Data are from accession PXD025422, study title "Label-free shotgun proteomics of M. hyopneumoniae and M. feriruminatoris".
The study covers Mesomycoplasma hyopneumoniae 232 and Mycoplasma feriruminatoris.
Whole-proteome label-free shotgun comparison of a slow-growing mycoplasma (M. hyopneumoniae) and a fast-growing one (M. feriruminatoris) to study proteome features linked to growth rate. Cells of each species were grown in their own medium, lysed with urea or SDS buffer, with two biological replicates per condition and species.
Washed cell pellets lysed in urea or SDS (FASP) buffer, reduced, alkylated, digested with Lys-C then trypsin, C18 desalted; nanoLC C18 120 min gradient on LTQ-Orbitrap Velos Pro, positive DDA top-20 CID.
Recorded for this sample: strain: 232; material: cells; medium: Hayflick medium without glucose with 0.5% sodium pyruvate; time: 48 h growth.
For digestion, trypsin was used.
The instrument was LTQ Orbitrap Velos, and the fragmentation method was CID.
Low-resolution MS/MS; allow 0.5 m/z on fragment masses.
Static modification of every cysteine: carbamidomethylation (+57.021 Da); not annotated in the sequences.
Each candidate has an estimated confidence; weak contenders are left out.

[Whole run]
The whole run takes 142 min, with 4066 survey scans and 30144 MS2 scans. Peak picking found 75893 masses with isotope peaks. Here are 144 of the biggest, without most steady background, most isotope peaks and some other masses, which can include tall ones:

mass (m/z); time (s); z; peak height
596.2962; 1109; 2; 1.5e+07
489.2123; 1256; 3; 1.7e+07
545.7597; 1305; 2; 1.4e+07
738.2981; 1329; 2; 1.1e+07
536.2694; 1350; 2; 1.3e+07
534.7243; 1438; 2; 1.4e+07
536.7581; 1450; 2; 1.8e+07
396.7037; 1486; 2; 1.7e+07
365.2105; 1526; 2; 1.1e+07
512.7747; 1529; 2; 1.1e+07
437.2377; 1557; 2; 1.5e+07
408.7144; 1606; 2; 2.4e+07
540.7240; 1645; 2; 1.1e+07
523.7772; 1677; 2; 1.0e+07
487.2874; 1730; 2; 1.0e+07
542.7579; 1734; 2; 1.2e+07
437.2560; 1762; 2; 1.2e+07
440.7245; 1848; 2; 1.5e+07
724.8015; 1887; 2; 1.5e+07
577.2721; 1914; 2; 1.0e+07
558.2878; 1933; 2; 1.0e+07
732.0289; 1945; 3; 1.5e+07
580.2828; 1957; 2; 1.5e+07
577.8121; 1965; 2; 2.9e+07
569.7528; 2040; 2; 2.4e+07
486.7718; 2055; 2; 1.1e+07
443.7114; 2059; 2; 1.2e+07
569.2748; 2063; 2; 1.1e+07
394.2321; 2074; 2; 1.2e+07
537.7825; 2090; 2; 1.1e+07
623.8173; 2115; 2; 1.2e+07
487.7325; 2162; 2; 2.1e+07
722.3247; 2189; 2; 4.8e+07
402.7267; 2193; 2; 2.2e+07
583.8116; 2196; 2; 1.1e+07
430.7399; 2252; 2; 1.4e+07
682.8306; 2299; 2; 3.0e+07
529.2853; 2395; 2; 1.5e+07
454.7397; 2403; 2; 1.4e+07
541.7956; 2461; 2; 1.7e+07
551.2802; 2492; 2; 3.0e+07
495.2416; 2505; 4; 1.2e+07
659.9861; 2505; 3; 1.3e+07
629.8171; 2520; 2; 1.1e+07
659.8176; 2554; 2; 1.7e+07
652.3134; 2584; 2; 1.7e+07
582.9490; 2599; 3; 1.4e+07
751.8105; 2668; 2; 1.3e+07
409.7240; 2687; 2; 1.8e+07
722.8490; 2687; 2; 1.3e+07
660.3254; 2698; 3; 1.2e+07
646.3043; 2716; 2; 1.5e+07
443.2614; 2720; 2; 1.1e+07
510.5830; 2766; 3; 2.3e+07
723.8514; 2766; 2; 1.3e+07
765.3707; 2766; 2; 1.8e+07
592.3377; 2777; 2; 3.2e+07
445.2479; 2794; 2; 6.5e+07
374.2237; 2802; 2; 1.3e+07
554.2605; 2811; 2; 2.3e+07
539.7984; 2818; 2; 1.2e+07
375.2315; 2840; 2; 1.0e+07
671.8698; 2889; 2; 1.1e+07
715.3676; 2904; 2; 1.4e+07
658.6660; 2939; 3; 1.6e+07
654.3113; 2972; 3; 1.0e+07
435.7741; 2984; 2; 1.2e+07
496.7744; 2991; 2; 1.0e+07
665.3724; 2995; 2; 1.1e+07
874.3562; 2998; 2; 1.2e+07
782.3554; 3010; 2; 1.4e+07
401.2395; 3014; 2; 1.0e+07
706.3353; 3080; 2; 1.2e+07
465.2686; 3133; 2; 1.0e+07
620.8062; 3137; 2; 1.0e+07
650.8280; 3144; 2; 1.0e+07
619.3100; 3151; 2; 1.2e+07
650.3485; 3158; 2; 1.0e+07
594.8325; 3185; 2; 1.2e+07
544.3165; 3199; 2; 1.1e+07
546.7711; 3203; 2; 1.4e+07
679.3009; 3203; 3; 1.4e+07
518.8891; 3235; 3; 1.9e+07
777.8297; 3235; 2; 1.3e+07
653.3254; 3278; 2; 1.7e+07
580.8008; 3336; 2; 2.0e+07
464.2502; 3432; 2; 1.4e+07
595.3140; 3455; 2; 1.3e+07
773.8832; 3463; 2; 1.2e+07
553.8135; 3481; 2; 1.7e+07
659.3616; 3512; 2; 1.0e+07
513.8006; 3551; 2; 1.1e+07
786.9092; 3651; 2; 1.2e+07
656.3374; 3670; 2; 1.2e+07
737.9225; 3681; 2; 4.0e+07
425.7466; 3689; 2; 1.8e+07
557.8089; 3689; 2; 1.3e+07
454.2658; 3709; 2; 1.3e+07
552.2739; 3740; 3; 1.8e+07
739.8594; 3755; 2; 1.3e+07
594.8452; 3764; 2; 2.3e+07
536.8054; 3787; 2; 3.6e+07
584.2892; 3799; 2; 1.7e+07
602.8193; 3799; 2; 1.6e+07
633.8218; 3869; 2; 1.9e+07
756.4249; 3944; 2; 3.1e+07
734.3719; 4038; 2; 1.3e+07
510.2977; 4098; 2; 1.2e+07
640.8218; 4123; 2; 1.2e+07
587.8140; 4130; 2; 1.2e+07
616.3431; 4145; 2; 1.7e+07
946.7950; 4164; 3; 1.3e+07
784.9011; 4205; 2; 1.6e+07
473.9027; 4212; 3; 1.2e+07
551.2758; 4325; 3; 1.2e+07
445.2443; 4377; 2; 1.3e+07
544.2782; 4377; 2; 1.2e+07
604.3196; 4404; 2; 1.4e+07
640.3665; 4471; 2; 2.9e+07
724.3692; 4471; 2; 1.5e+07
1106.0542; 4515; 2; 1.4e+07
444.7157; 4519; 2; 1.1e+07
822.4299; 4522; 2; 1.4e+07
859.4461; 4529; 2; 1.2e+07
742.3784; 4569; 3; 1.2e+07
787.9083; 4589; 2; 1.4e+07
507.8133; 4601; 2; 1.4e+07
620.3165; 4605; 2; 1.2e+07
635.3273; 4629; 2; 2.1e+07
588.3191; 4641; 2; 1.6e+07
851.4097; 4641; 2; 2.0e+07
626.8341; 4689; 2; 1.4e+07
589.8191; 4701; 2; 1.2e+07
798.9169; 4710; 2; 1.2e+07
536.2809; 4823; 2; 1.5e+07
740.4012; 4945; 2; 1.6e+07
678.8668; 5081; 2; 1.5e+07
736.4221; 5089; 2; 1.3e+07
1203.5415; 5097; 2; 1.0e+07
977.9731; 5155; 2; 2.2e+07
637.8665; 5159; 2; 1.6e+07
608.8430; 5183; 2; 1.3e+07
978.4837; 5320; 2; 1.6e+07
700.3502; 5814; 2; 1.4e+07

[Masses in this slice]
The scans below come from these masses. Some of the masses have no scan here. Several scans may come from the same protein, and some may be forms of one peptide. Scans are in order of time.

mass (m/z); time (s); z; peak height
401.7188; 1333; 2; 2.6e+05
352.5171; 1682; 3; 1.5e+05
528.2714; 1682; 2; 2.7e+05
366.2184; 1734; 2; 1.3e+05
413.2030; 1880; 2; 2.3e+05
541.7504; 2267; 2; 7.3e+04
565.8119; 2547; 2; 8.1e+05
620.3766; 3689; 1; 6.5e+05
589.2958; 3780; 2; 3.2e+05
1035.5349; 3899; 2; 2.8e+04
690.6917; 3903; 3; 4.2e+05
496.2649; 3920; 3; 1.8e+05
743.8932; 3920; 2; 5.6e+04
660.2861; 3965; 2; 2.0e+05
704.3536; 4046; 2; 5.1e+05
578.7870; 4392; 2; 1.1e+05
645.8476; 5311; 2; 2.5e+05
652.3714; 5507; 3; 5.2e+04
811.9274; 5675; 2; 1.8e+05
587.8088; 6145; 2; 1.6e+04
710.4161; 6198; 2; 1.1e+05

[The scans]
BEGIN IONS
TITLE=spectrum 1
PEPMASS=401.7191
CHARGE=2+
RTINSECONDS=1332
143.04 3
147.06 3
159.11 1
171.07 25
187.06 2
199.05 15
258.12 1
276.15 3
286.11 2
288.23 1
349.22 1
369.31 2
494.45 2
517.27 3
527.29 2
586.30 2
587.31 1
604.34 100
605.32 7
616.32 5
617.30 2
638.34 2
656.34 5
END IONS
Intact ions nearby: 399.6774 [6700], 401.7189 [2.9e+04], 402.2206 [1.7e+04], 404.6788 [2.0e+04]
Putative IDs:
#1 TPSQIEK 95%
Labelled peaks:
* 147.06 = y1
* 171.07 = a2
* 199.05 = b2
* 276.15 = y2
* 517.27 = y4
* 527.29 = b5
* 604.34 = y5
* 605.32 = y5 M+1
* 638.34 = b6-18
* 656.34 = b6

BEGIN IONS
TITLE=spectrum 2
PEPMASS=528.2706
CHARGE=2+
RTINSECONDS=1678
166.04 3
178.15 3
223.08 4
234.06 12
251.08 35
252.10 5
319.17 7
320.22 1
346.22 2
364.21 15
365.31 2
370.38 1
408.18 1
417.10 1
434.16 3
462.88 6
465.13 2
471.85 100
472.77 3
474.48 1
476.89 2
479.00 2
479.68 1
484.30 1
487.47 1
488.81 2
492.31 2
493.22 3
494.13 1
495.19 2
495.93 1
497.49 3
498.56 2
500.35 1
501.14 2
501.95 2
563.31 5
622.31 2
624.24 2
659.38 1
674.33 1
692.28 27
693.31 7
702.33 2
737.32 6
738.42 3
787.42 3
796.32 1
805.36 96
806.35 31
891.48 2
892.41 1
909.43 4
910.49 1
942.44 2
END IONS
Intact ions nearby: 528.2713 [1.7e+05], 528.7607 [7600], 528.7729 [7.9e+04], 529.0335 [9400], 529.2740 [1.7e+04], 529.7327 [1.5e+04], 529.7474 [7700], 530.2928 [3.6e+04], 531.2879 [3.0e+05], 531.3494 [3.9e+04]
Putative IDs:
#1 IHLEEDTAK 99%
Labelled peaks:
* 223.08 = a2
* 234.06 = b2-17
* 251.08 = b2
* 319.17 = y3
* 364.21 = b3
* 365.31 = b3 M+1
* 434.16 = y4
* 471.85 = y8^2
* 493.22 = b4
* 494.13 = b4 M+1
* 563.31 = y5
* 692.28 = y6
* 693.31 = y6 M+1
* 737.32 = b6
* 738.42 = b6 M+1
* 787.42 = y7-18
* 805.36 = y7
* 806.35 = y7 M+1
* 909.43 = b8
* 910.49 = b8 M+1

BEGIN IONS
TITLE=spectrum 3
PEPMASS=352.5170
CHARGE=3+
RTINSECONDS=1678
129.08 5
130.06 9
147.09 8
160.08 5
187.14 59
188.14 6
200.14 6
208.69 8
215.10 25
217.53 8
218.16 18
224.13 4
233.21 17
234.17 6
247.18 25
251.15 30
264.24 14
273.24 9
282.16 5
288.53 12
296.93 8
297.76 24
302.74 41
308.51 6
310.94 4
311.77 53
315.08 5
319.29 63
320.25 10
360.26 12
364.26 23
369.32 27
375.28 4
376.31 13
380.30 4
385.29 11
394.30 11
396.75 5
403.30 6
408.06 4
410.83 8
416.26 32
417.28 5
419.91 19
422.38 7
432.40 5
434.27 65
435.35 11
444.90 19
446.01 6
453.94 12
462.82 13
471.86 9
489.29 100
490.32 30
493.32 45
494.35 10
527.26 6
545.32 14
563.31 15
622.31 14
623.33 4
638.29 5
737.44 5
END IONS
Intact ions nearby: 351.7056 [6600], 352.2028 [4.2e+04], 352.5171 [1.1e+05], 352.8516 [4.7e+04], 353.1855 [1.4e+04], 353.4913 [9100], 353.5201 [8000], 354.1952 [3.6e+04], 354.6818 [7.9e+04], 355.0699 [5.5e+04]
The same neutral mass as scan 2, in a different charge state and at about the same time. Recurring here: scan 2's b2, b3, b4, b6, y3, y4, y5 and y8^2.
Putative IDs:
#1 IHLEEDTAK 99%
Labelled peaks:
* 129.08 = y1-18
* 147.09 = y1
* 200.14 = y2-18
* 218.16 = y2
* 233.21 = b2-18
* 247.18 = b4^2
* 251.15 = b2
* 282.16 = y5^2
* 302.74 = b5-18^2
* 311.77 = b5^2
* 319.29 = y3
* 360.26 = b6-18^2
* 364.26 = b3
* 369.32 = b6^2
* 403.30 = y7^2
* 410.83 = b7-18^2
* 419.91 = b7^2
* 434.27 = y4
* 435.35 = y4 M+1
* 471.86 = y8^2
* 493.32 = b4
* 494.35 = b4 M+1
* 545.32 = y5-18
* 563.31 = y5
* 622.31 = b5
* 623.33 = b5 M+1
* 737.44 = b6

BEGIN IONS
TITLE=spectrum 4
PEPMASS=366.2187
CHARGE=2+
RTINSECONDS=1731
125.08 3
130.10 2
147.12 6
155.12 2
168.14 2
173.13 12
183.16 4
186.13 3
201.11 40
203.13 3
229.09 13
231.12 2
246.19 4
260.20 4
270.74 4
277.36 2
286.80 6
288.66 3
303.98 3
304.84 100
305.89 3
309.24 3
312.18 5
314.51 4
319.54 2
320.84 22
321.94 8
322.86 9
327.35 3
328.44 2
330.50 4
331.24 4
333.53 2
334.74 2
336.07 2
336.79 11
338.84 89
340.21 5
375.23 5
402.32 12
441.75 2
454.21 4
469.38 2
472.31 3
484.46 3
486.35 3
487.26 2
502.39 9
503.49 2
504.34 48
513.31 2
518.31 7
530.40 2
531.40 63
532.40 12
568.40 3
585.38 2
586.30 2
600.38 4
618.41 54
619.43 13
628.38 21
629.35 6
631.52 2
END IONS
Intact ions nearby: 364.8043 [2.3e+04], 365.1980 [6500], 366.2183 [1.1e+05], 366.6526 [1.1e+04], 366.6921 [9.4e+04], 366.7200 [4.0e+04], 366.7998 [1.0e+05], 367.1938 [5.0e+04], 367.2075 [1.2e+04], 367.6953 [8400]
Putative IDs:
#1 LSEAAIK 90%
Labelled peaks:
* 130.10 = y1-17
* 147.12 = y1
* 173.13 = a2
* 183.16 = b2-18
* 201.11 = b2
* 260.20 = y2
* 312.18 = b3-18
* 331.24 = y3
* 402.32 = y4
* 454.21 = b5-18
* 472.31 = b5
* 513.31 = y5-18
* 531.40 = y5
* 532.40 = y5 M+1
* 585.38 = b6
* 600.38 = y6-18
* 618.41 = y6
* 619.43 = y6 M+1

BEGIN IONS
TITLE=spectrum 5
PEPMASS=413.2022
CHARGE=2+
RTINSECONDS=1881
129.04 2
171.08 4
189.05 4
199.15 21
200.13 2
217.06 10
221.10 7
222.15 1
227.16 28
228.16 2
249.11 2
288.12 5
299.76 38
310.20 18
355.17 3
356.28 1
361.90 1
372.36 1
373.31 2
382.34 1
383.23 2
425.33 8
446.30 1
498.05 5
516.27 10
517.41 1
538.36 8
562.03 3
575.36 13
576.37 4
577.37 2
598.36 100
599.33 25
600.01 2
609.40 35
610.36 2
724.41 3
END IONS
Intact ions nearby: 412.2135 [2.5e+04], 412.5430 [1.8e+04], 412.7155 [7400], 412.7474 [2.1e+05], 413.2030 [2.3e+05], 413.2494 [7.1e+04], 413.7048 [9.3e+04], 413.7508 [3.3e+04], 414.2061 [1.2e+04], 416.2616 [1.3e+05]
Putative IDs:
#1 TDAIDYK 99%
Labelled peaks:
* 189.05 = a2
* 199.15 = b2-18
* 217.06 = b2
* 288.12 = b3
* 310.20 = y2
* 373.31 = a4
* 383.23 = b4-18
* 425.33 = y3
* 516.27 = b5
* 517.41 = b5 M+1
* 538.36 = y4
* 609.40 = y5
* 610.36 = y5 M+1
* 724.41 = y6

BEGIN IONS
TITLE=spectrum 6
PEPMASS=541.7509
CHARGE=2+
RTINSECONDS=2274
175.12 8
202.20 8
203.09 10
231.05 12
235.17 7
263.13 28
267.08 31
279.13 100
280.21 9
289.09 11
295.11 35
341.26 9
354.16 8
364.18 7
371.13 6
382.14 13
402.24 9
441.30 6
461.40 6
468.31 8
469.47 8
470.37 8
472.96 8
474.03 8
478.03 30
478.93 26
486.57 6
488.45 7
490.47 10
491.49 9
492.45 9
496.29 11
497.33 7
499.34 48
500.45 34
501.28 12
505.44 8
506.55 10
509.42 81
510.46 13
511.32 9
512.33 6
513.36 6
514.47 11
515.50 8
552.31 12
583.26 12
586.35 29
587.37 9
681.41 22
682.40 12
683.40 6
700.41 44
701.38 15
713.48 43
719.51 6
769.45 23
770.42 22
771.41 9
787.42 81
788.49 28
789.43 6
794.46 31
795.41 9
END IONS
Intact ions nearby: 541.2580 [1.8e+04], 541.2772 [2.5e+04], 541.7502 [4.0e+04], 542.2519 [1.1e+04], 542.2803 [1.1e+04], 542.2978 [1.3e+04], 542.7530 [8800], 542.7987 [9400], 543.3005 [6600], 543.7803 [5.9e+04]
Putative IDs:
#1 M(+15.99)FSN(+0.98)SPNLR 60%
#2 M(+15.99)FSNSPNLR picked at isotope +1 25%
#3 M(+15.99)FSNSPN(+0.98)LR 10%
Labelled peaks for the leading candidate:
* 175.12 = y1
* 267.08 = a2
* 295.11 = b2
* 354.16 = a3
* 364.18 = b3-18
* 382.14 = b3
* 402.24 = y3
* 468.31 = y8^2
* 499.34 = y4
* 586.35 = y5
* 587.37 = y5 M+1
* 681.41 = b6
* 682.40 = b6 M+1
* 701.38 = y6

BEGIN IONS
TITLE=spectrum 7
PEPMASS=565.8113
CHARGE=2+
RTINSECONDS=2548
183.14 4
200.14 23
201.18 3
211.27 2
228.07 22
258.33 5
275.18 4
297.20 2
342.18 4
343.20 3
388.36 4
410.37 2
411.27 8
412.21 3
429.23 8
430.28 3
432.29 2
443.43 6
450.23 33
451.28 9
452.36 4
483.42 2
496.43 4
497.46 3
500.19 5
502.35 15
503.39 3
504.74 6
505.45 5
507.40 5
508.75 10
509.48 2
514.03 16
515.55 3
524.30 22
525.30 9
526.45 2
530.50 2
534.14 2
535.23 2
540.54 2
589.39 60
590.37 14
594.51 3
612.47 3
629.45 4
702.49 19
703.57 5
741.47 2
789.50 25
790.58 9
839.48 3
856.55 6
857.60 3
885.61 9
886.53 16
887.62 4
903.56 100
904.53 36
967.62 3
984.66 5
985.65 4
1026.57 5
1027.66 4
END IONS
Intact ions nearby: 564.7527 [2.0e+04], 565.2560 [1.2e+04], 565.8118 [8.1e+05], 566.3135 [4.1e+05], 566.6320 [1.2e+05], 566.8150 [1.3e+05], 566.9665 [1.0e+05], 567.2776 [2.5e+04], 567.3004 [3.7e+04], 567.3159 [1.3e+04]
Putative IDs:
#1 NINSISNIQK 99%
Labelled peaks:
* 200.14 = a2
* 211.27 = b2-17
* 228.07 = b2
* 275.18 = y2
* 342.18 = b3
* 388.36 = y3
* 411.27 = b4-18
* 429.23 = b4
* 430.28 = b4 M+1
* 502.35 = y4
* 503.39 = y4 M+1
* 508.75 = y9^2
* 524.30 = b5-18
* 589.39 = y5
* 590.37 = y5 M+1
* 629.45 = b6
* 702.49 = y6
* 703.57 = y6 M+1
* 789.50 = y7
* 790.58 = y7 M+1
* 839.48 = b8-17
* 856.55 = b8
* 857.60 = b8 M+1
* 885.61 = y8-18
* 886.53 = y8-17
* 887.62 = y8-17 M+1
* 903.56 = y8
* 904.53 = y8 M+1
* 967.62 = b9-17
* 984.66 = b9
* 985.65 = b9 M+1

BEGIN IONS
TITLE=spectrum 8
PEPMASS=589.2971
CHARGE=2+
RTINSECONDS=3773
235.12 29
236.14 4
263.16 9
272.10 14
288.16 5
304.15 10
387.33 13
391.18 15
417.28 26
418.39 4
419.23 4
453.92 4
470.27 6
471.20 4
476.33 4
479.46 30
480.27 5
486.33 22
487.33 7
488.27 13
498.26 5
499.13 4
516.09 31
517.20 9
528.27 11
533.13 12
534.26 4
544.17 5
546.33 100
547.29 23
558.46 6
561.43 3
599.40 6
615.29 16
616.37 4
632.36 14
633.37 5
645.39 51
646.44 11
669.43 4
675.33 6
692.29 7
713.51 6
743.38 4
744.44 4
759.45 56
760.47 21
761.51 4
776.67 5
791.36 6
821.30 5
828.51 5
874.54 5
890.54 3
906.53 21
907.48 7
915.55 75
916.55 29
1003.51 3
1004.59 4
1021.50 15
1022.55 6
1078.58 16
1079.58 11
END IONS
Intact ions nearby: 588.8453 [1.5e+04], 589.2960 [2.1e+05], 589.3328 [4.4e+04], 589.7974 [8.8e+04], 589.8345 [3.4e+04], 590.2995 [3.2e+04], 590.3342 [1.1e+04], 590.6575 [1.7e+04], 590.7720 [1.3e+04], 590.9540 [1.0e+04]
Putative IDs:
#1 VGDFNVEIER 99%
Labelled peaks:
* 272.10 = b3
* 304.15 = y2
* 391.18 = a4
* 417.28 = y3
* 418.39 = y3 M+1
* 419.23 = b4
* 453.92 = y7^2
* 528.27 = y4-18
* 533.13 = b5
* 534.26 = b5 M+1
* 546.33 = y4
* 547.29 = y4 M+1
* 615.29 = b6-17
* 616.37 = b6-17 M+1
* 632.36 = b6
* 633.37 = b6 M+1
* 645.39 = y5
* 646.44 = y5 M+1
* 743.38 = b7-18
* 759.45 = y6
* 760.47 = y6 M+1
* 874.54 = b8
* 906.53 = y7
* 907.48 = y7 M+1
* 1004.59 = y8-17
* 1021.50 = y8
* 1022.55 = y8 M+1
* 1078.58 = y9
* 1079.58 = y9 M+1

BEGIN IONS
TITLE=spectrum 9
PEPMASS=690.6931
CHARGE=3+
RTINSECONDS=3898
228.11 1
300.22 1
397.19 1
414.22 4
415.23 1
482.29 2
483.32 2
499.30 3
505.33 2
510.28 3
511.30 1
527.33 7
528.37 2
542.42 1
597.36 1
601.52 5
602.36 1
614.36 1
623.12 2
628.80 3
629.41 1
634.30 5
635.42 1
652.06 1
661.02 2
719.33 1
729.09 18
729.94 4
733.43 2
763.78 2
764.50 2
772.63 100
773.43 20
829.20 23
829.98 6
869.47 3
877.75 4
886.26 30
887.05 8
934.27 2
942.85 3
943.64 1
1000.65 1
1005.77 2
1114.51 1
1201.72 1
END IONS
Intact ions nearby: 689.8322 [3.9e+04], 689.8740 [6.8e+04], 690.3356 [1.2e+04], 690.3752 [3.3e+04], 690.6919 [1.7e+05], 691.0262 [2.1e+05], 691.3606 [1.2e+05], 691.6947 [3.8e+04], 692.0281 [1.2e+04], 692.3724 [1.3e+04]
Putative IDs:
#1 ADINISVRPENQVEFNPK 99%
Labelled peaks:
* 414.22 = b4
* 415.23 = b4 M+1
* 499.30 = a5
* 510.28 = b5-17
* 511.30 = b5-17 M+1
* 527.33 = b5
* 528.37 = b5 M+1
* 601.52 = y10^2
* 628.80 = y16^3
* 634.30 = y5
* 635.42 = y5 M+1
* 729.09 = y12^2
* 733.43 = y6
* 772.63 = y13^2
* 829.20 = y14^2
* 869.47 = b8
* 886.26 = y15^2
* 942.85 = y16^2

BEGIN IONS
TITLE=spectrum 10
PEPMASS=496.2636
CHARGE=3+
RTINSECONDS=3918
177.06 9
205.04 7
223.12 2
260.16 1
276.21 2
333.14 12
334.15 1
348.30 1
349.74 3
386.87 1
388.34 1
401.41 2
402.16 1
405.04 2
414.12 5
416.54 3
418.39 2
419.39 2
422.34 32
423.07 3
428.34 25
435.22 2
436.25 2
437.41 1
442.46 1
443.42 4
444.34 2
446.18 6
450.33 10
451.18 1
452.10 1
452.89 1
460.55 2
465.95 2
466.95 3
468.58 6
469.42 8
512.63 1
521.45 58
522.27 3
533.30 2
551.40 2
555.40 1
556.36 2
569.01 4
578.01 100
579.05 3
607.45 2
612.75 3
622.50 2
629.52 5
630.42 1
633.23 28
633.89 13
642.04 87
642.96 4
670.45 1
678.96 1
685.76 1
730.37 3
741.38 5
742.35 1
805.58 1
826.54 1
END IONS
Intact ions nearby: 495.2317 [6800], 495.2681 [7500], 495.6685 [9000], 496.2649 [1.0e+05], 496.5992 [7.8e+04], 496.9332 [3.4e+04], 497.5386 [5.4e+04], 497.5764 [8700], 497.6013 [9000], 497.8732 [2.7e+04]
Putative IDs:
#1 GFQISQQFHPIGK 99%
Labelled peaks:
* 177.06 = a2
* 205.04 = b2
* 333.14 = b3
* 349.74 = y6^2
* 422.34 = y11-18^3
* 428.34 = y11^3 or b4-18
* 446.18 = b4
* 521.45 = y9^2
* 578.01 = y10^2
* 642.04 = y11^2

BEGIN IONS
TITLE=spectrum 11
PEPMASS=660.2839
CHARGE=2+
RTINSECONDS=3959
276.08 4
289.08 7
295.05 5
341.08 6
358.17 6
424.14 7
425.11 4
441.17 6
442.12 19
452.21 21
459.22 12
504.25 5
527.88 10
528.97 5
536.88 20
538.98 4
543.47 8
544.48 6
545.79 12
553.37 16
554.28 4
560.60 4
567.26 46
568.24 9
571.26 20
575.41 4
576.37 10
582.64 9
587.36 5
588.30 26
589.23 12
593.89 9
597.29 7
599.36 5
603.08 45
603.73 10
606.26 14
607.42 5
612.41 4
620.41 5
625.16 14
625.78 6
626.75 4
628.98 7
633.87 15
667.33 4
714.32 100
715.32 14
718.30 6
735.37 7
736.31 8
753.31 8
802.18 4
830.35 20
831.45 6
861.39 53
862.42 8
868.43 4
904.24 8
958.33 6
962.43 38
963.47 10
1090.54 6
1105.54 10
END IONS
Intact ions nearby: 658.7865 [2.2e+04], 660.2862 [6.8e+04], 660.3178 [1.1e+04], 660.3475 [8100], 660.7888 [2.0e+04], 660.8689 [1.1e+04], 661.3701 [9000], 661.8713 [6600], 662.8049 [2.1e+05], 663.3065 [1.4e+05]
Putative IDs:
#1 DNQTFFDYNR 99%
Labelled peaks:
* 289.08 = y2
* 341.08 = b3-17
* 358.17 = b3
* 441.17 = b4-18
* 442.12 = b4-17
* 452.21 = y3
* 459.22 = b4
* 536.88 = y8-18^2
* 545.79 = y8^2
* 567.26 = y4
* 568.24 = y4 M+1
* 588.30 = b5-18
* 593.89 = y9-18^2
* 603.08 = y9^2
* 606.26 = b5
* 607.42 = b5 M+1
* 714.32 = y5
* 715.32 = y5 M+1
* 735.37 = b6-18
* 736.31 = b6-17
* 753.31 = b6
* 861.39 = y6
* 862.42 = y6 M+1
* 868.43 = b7
* 962.43 = y7
* 963.47 = y7 M+1
* 1090.54 = y8

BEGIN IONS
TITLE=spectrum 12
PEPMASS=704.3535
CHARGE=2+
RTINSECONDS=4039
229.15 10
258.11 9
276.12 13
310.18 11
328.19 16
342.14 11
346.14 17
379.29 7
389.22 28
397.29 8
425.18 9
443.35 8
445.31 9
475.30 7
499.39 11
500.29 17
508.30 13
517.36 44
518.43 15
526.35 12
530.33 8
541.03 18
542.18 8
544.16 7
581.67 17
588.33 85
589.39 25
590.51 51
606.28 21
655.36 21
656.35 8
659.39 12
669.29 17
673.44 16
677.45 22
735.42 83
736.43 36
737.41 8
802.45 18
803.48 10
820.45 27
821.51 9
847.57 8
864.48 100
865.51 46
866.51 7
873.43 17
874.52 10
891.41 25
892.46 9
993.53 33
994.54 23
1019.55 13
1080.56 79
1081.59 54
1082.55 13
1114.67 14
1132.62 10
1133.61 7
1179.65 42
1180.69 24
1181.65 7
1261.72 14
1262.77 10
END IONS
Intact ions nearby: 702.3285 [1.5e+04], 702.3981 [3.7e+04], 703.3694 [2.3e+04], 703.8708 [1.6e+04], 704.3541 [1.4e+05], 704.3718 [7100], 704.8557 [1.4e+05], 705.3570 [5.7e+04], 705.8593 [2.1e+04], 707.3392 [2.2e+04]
Putative IDs:
#1 EVVSEEFAQIEK 99%
Labelled peaks:
* 229.15 = b2
* 276.12 = y2
* 310.18 = b3-18
* 328.19 = b3
* 389.22 = y3
* 397.29 = b4-18
* 499.39 = y4-18
* 500.29 = y4-17
* 517.36 = y4
* 518.43 = y4 M+1
* 526.35 = b5-18
* 541.03 = y9^2
* 544.16 = b5
* 588.33 = y5
* 589.39 = y5 M+1
* 590.51 = y10^2
* 655.36 = b6-18
* 673.44 = b6
* 735.42 = y6
* 736.43 = y6 M+1
* 802.45 = b7-18
* 803.48 = b7-18 M+1
* 820.45 = b7
* 821.51 = b7 M+1
* 847.57 = y7-17
* 864.48 = y7
* 865.51 = y7 M+1
* 873.43 = b8-18
* 874.52 = b8-18 M+1
* 891.41 = b8
* 892.46 = b8 M+1
* 993.53 = y8
* 994.54 = y8 M+1
* 1019.55 = b9
* 1080.56 = y9
* 1081.59 = y9 M+1
* 1114.67 = b10-18
* 1132.62 = b10
* 1133.61 = b10 M+1
* 1179.65 = y10
* 1180.69 = y10 M+1
* 1261.72 = b11
* 1262.77 = b11 M+1

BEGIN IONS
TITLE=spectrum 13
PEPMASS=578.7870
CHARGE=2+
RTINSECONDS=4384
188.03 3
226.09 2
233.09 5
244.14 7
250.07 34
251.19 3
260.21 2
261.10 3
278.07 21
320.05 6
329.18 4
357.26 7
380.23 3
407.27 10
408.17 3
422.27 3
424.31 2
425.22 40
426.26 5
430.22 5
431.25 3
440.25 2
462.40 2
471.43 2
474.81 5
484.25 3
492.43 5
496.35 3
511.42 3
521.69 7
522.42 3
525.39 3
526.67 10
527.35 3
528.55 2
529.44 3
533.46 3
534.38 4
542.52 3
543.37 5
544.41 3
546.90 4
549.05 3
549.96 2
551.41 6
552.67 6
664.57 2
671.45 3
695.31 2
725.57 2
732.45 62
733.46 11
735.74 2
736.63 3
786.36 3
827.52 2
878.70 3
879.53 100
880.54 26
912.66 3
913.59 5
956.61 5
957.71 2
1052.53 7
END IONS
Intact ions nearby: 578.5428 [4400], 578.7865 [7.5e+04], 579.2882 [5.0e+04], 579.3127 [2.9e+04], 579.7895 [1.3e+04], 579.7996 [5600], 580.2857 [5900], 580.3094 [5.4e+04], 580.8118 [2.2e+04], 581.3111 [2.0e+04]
Putative IDs:
#1 NYFYPDLPK 80%
Labelled peaks:
* 244.14 = y2
* 250.07 = a2
* 260.21 = b2-18
* 261.10 = b2-17
* 278.07 = b2
* 357.26 = y3
* 407.27 = b3-18
* 425.22 = b3
* 426.26 = b3 M+1
* 551.41 = y5-18
* 732.45 = y6
* 733.46 = y6 M+1
* 879.53 = y7
* 880.54 = y7 M+1
* 913.59 = b7

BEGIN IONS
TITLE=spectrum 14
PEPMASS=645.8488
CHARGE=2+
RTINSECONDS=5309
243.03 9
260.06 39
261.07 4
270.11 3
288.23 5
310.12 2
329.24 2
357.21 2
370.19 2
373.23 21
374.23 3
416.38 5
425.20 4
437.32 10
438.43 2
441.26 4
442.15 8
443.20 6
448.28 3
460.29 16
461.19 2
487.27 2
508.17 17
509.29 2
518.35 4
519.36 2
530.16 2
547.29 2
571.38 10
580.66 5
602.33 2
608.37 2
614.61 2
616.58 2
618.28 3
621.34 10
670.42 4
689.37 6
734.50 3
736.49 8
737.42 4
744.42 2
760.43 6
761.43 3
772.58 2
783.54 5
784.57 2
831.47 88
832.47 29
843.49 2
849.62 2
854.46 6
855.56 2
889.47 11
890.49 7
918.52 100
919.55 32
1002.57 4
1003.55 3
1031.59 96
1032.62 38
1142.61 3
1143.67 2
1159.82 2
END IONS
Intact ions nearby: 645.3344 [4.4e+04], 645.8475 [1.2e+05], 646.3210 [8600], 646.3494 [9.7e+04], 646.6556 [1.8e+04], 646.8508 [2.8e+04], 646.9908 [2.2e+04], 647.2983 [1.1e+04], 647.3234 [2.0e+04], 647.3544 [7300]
Putative IDs:
#1 MQISPILAFDR 99%
Labelled peaks:
* 243.03 = b2-17
* 260.06 = b2
* 373.23 = b3
* 374.23 = b3 M+1
* 416.38 = y7^2
* 437.32 = y3
* 438.43 = y3 M+1
* 442.15 = b4-18
* 460.29 = b4
* 461.19 = b4 M+1
* 508.17 = y4
* 509.29 = y4 M+1
* 571.38 = y10-18^2
* 621.34 = y5
* 670.42 = b6
* 734.50 = y6
* 783.54 = b7
* 784.57 = b7 M+1
* 831.47 = y7
* 832.47 = y7 M+1
* 854.46 = b8
* 855.56 = b8 M+1
* 918.52 = y8
* 919.55 = y8 M+1
* 1031.59 = y9
* 1032.62 = y9 M+1
* 1142.61 = y10-17
* 1143.67 = y10-17 M+1

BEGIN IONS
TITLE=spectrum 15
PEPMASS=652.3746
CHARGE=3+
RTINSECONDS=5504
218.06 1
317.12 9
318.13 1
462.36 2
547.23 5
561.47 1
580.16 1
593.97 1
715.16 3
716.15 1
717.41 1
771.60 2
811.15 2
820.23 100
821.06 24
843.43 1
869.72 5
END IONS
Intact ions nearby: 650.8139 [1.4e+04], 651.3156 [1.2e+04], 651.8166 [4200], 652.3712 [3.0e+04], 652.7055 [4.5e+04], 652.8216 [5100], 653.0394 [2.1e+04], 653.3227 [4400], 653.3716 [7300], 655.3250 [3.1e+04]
Putative IDs:
#1 CGVPLIEIVTRPVISSSK 90%
Labelled peaks:
* 317.12 = b3
* 547.23 = y15^3
* 715.16 = y13^2
* 820.23 = y15^2
* 869.72 = y16^2

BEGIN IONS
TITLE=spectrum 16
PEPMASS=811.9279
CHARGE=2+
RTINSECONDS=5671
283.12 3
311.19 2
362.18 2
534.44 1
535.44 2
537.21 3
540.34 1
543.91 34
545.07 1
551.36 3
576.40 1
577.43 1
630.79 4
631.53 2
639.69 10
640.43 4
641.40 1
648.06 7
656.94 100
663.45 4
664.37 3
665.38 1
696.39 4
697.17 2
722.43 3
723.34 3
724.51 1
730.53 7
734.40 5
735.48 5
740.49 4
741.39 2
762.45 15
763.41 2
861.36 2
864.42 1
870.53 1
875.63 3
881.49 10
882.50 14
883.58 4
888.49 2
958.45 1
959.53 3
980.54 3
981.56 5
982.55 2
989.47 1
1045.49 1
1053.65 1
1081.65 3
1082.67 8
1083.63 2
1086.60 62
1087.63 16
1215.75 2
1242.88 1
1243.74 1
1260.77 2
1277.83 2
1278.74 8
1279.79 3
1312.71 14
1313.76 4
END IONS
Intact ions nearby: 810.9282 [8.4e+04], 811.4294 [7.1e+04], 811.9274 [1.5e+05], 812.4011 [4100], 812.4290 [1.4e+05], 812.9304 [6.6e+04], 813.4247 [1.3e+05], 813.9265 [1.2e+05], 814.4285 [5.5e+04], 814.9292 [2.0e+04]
Putative IDs:
#1 YFPEPNLPYIELK 99%
Labelled peaks:
* 283.12 = a2
* 537.21 = b4
* 543.91 = y9^2
* 656.94 = y11^2
* 762.45 = y6
* 763.41 = y6 M+1
* 875.63 = y7
* 1086.60 = y9
* 1087.63 = y9 M+1
* 1312.71 = y11
* 1313.76 = y11 M+1

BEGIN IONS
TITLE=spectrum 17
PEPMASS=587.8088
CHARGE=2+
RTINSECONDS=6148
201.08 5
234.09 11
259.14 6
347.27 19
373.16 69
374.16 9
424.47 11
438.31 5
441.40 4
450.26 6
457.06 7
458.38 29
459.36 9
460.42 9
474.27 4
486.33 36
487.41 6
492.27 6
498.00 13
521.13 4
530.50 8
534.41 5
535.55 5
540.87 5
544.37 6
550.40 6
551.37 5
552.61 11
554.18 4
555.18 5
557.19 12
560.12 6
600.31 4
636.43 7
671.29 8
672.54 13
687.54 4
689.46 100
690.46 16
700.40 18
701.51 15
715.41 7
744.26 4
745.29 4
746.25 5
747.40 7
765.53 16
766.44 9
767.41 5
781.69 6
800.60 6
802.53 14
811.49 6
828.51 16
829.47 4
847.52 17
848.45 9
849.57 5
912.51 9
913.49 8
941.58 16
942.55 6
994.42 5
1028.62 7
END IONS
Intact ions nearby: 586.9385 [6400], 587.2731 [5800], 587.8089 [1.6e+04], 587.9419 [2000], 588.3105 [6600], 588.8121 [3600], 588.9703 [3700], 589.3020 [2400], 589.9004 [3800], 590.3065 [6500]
Putative IDs:
#1 (-17.03)-QFNLNDILSK 99%
Labelled peaks:
* 234.09 = y2
* 259.14 = b2
* 347.27 = y3
* 373.16 = b3
* 374.16 = b3 M+1
* 458.38 = a4
* 460.42 = y4
* 486.33 = b4
* 487.41 = b4 M+1
* 600.31 = b5
* 689.46 = y6
* 690.46 = y6 M+1
* 715.41 = b6
* 802.53 = y7
* 811.49 = b7-17
* 828.51 = b7
* 829.47 = b7 M+1
* 941.58 = b8
* 942.55 = b8 M+1
* 1028.62 = b9

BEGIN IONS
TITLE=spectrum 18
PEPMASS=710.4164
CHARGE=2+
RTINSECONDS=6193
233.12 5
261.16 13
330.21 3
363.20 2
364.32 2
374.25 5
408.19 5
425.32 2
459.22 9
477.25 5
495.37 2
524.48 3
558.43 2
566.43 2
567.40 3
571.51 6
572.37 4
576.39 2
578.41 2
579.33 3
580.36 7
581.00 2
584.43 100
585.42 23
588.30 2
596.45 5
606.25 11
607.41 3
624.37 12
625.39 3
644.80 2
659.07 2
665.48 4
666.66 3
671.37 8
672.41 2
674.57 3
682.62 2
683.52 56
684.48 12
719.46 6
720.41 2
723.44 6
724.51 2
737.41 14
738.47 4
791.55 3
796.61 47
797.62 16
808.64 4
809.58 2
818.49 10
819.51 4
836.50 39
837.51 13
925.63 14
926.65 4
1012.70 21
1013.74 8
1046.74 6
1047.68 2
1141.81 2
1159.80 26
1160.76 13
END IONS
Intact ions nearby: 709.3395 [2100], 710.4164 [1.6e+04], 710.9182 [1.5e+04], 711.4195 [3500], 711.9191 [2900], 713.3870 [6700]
Putative IDs:
#1 LFFSEIVPIINK 99%
Labelled peaks:
* 233.12 = a2
* 261.16 = y2 or b2
* 374.25 = y3
* 408.19 = b3
* 477.25 = b4-18
* 495.37 = b4
* 566.43 = y5-18
* 567.40 = y5-17
* 580.36 = y10^2
* 584.43 = y5
* 585.42 = y5 M+1
* 596.45 = a5
* 606.25 = b5-18
* 607.41 = b5-18 M+1
* 624.37 = b5
* 625.39 = b5 M+1
* 665.48 = y6-18
* 683.52 = y6
* 684.48 = y6 M+1
* 719.46 = b6-18
* 720.41 = b6-18 M+1
* 737.41 = b6
* 738.47 = b6 M+1
* 796.61 = y7
* 797.62 = y7 M+1
* 818.49 = b7-18
* 819.51 = b7-18 M+1
* 836.50 = b7
* 837.51 = b7 M+1
* 925.63 = y8
* 926.65 = y8 M+1
* 1012.70 = y9
* 1013.74 = y9 M+1
* 1046.74 = b9
* 1047.68 = b9 M+1
* 1159.80 = y10 or b10

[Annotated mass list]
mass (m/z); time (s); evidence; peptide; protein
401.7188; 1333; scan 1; TPSQIEK; gatB
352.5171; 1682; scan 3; IHLEEDTAK; gatB
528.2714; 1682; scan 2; IHLEEDTAK; gatB
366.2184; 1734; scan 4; LSEAAIK; gatB
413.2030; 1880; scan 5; TDAIDYK; gatB
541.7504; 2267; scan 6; M(+15.99)FSN(+0.98)SPNLR (modification uncertain); gatB
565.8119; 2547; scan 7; NINSISNIQK; gatB
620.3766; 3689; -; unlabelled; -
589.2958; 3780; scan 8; VGDFNVEIER; gatB
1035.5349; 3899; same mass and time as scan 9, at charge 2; ADINISVRPENQVEFNPK; gatB
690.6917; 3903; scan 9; ADINISVRPENQVEFNPK; gatB
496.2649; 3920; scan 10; GFQISQQFHPIGK; gatB
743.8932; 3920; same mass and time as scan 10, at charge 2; GFQISQQFHPIGK; gatB
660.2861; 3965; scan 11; DNQTFFDYNR; gatB
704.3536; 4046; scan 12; EVVSEEFAQIEK; gatB
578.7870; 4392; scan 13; NYFYPDLPK (uncertain); gatB, if the peptide is right
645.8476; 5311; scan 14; MQISPILAFDR; gatB
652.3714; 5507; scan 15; CGVPLIEIVTRPVISSSK; gatB
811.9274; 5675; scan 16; YFPEPNLPYIELK; gatB
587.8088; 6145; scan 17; (-17.03)-QFNLNDILSK; gatB
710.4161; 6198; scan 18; LFFSEIVPIINK; gatB

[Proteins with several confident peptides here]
- Scans 1, 2, 3, 4, 5, 6, 7, 8, 9, 10, 11, 12, 14, 15, 16, 17 and 18: 16 peptides of Aspartyl/glutamyl-tRNA(Asn/Gln) amidotransferase subunit B (gatB, Q602C0, Mesomycoplasma hyopneumoniae). These scans cover residues 23-31, 69-79, 90-102, 108-126, 131-158, 188-205, 210-219, 259-278, 290-296, 335-346, 388-397, 403-409 and 414-425 of its 466 residues. Scan 13 may belong here too.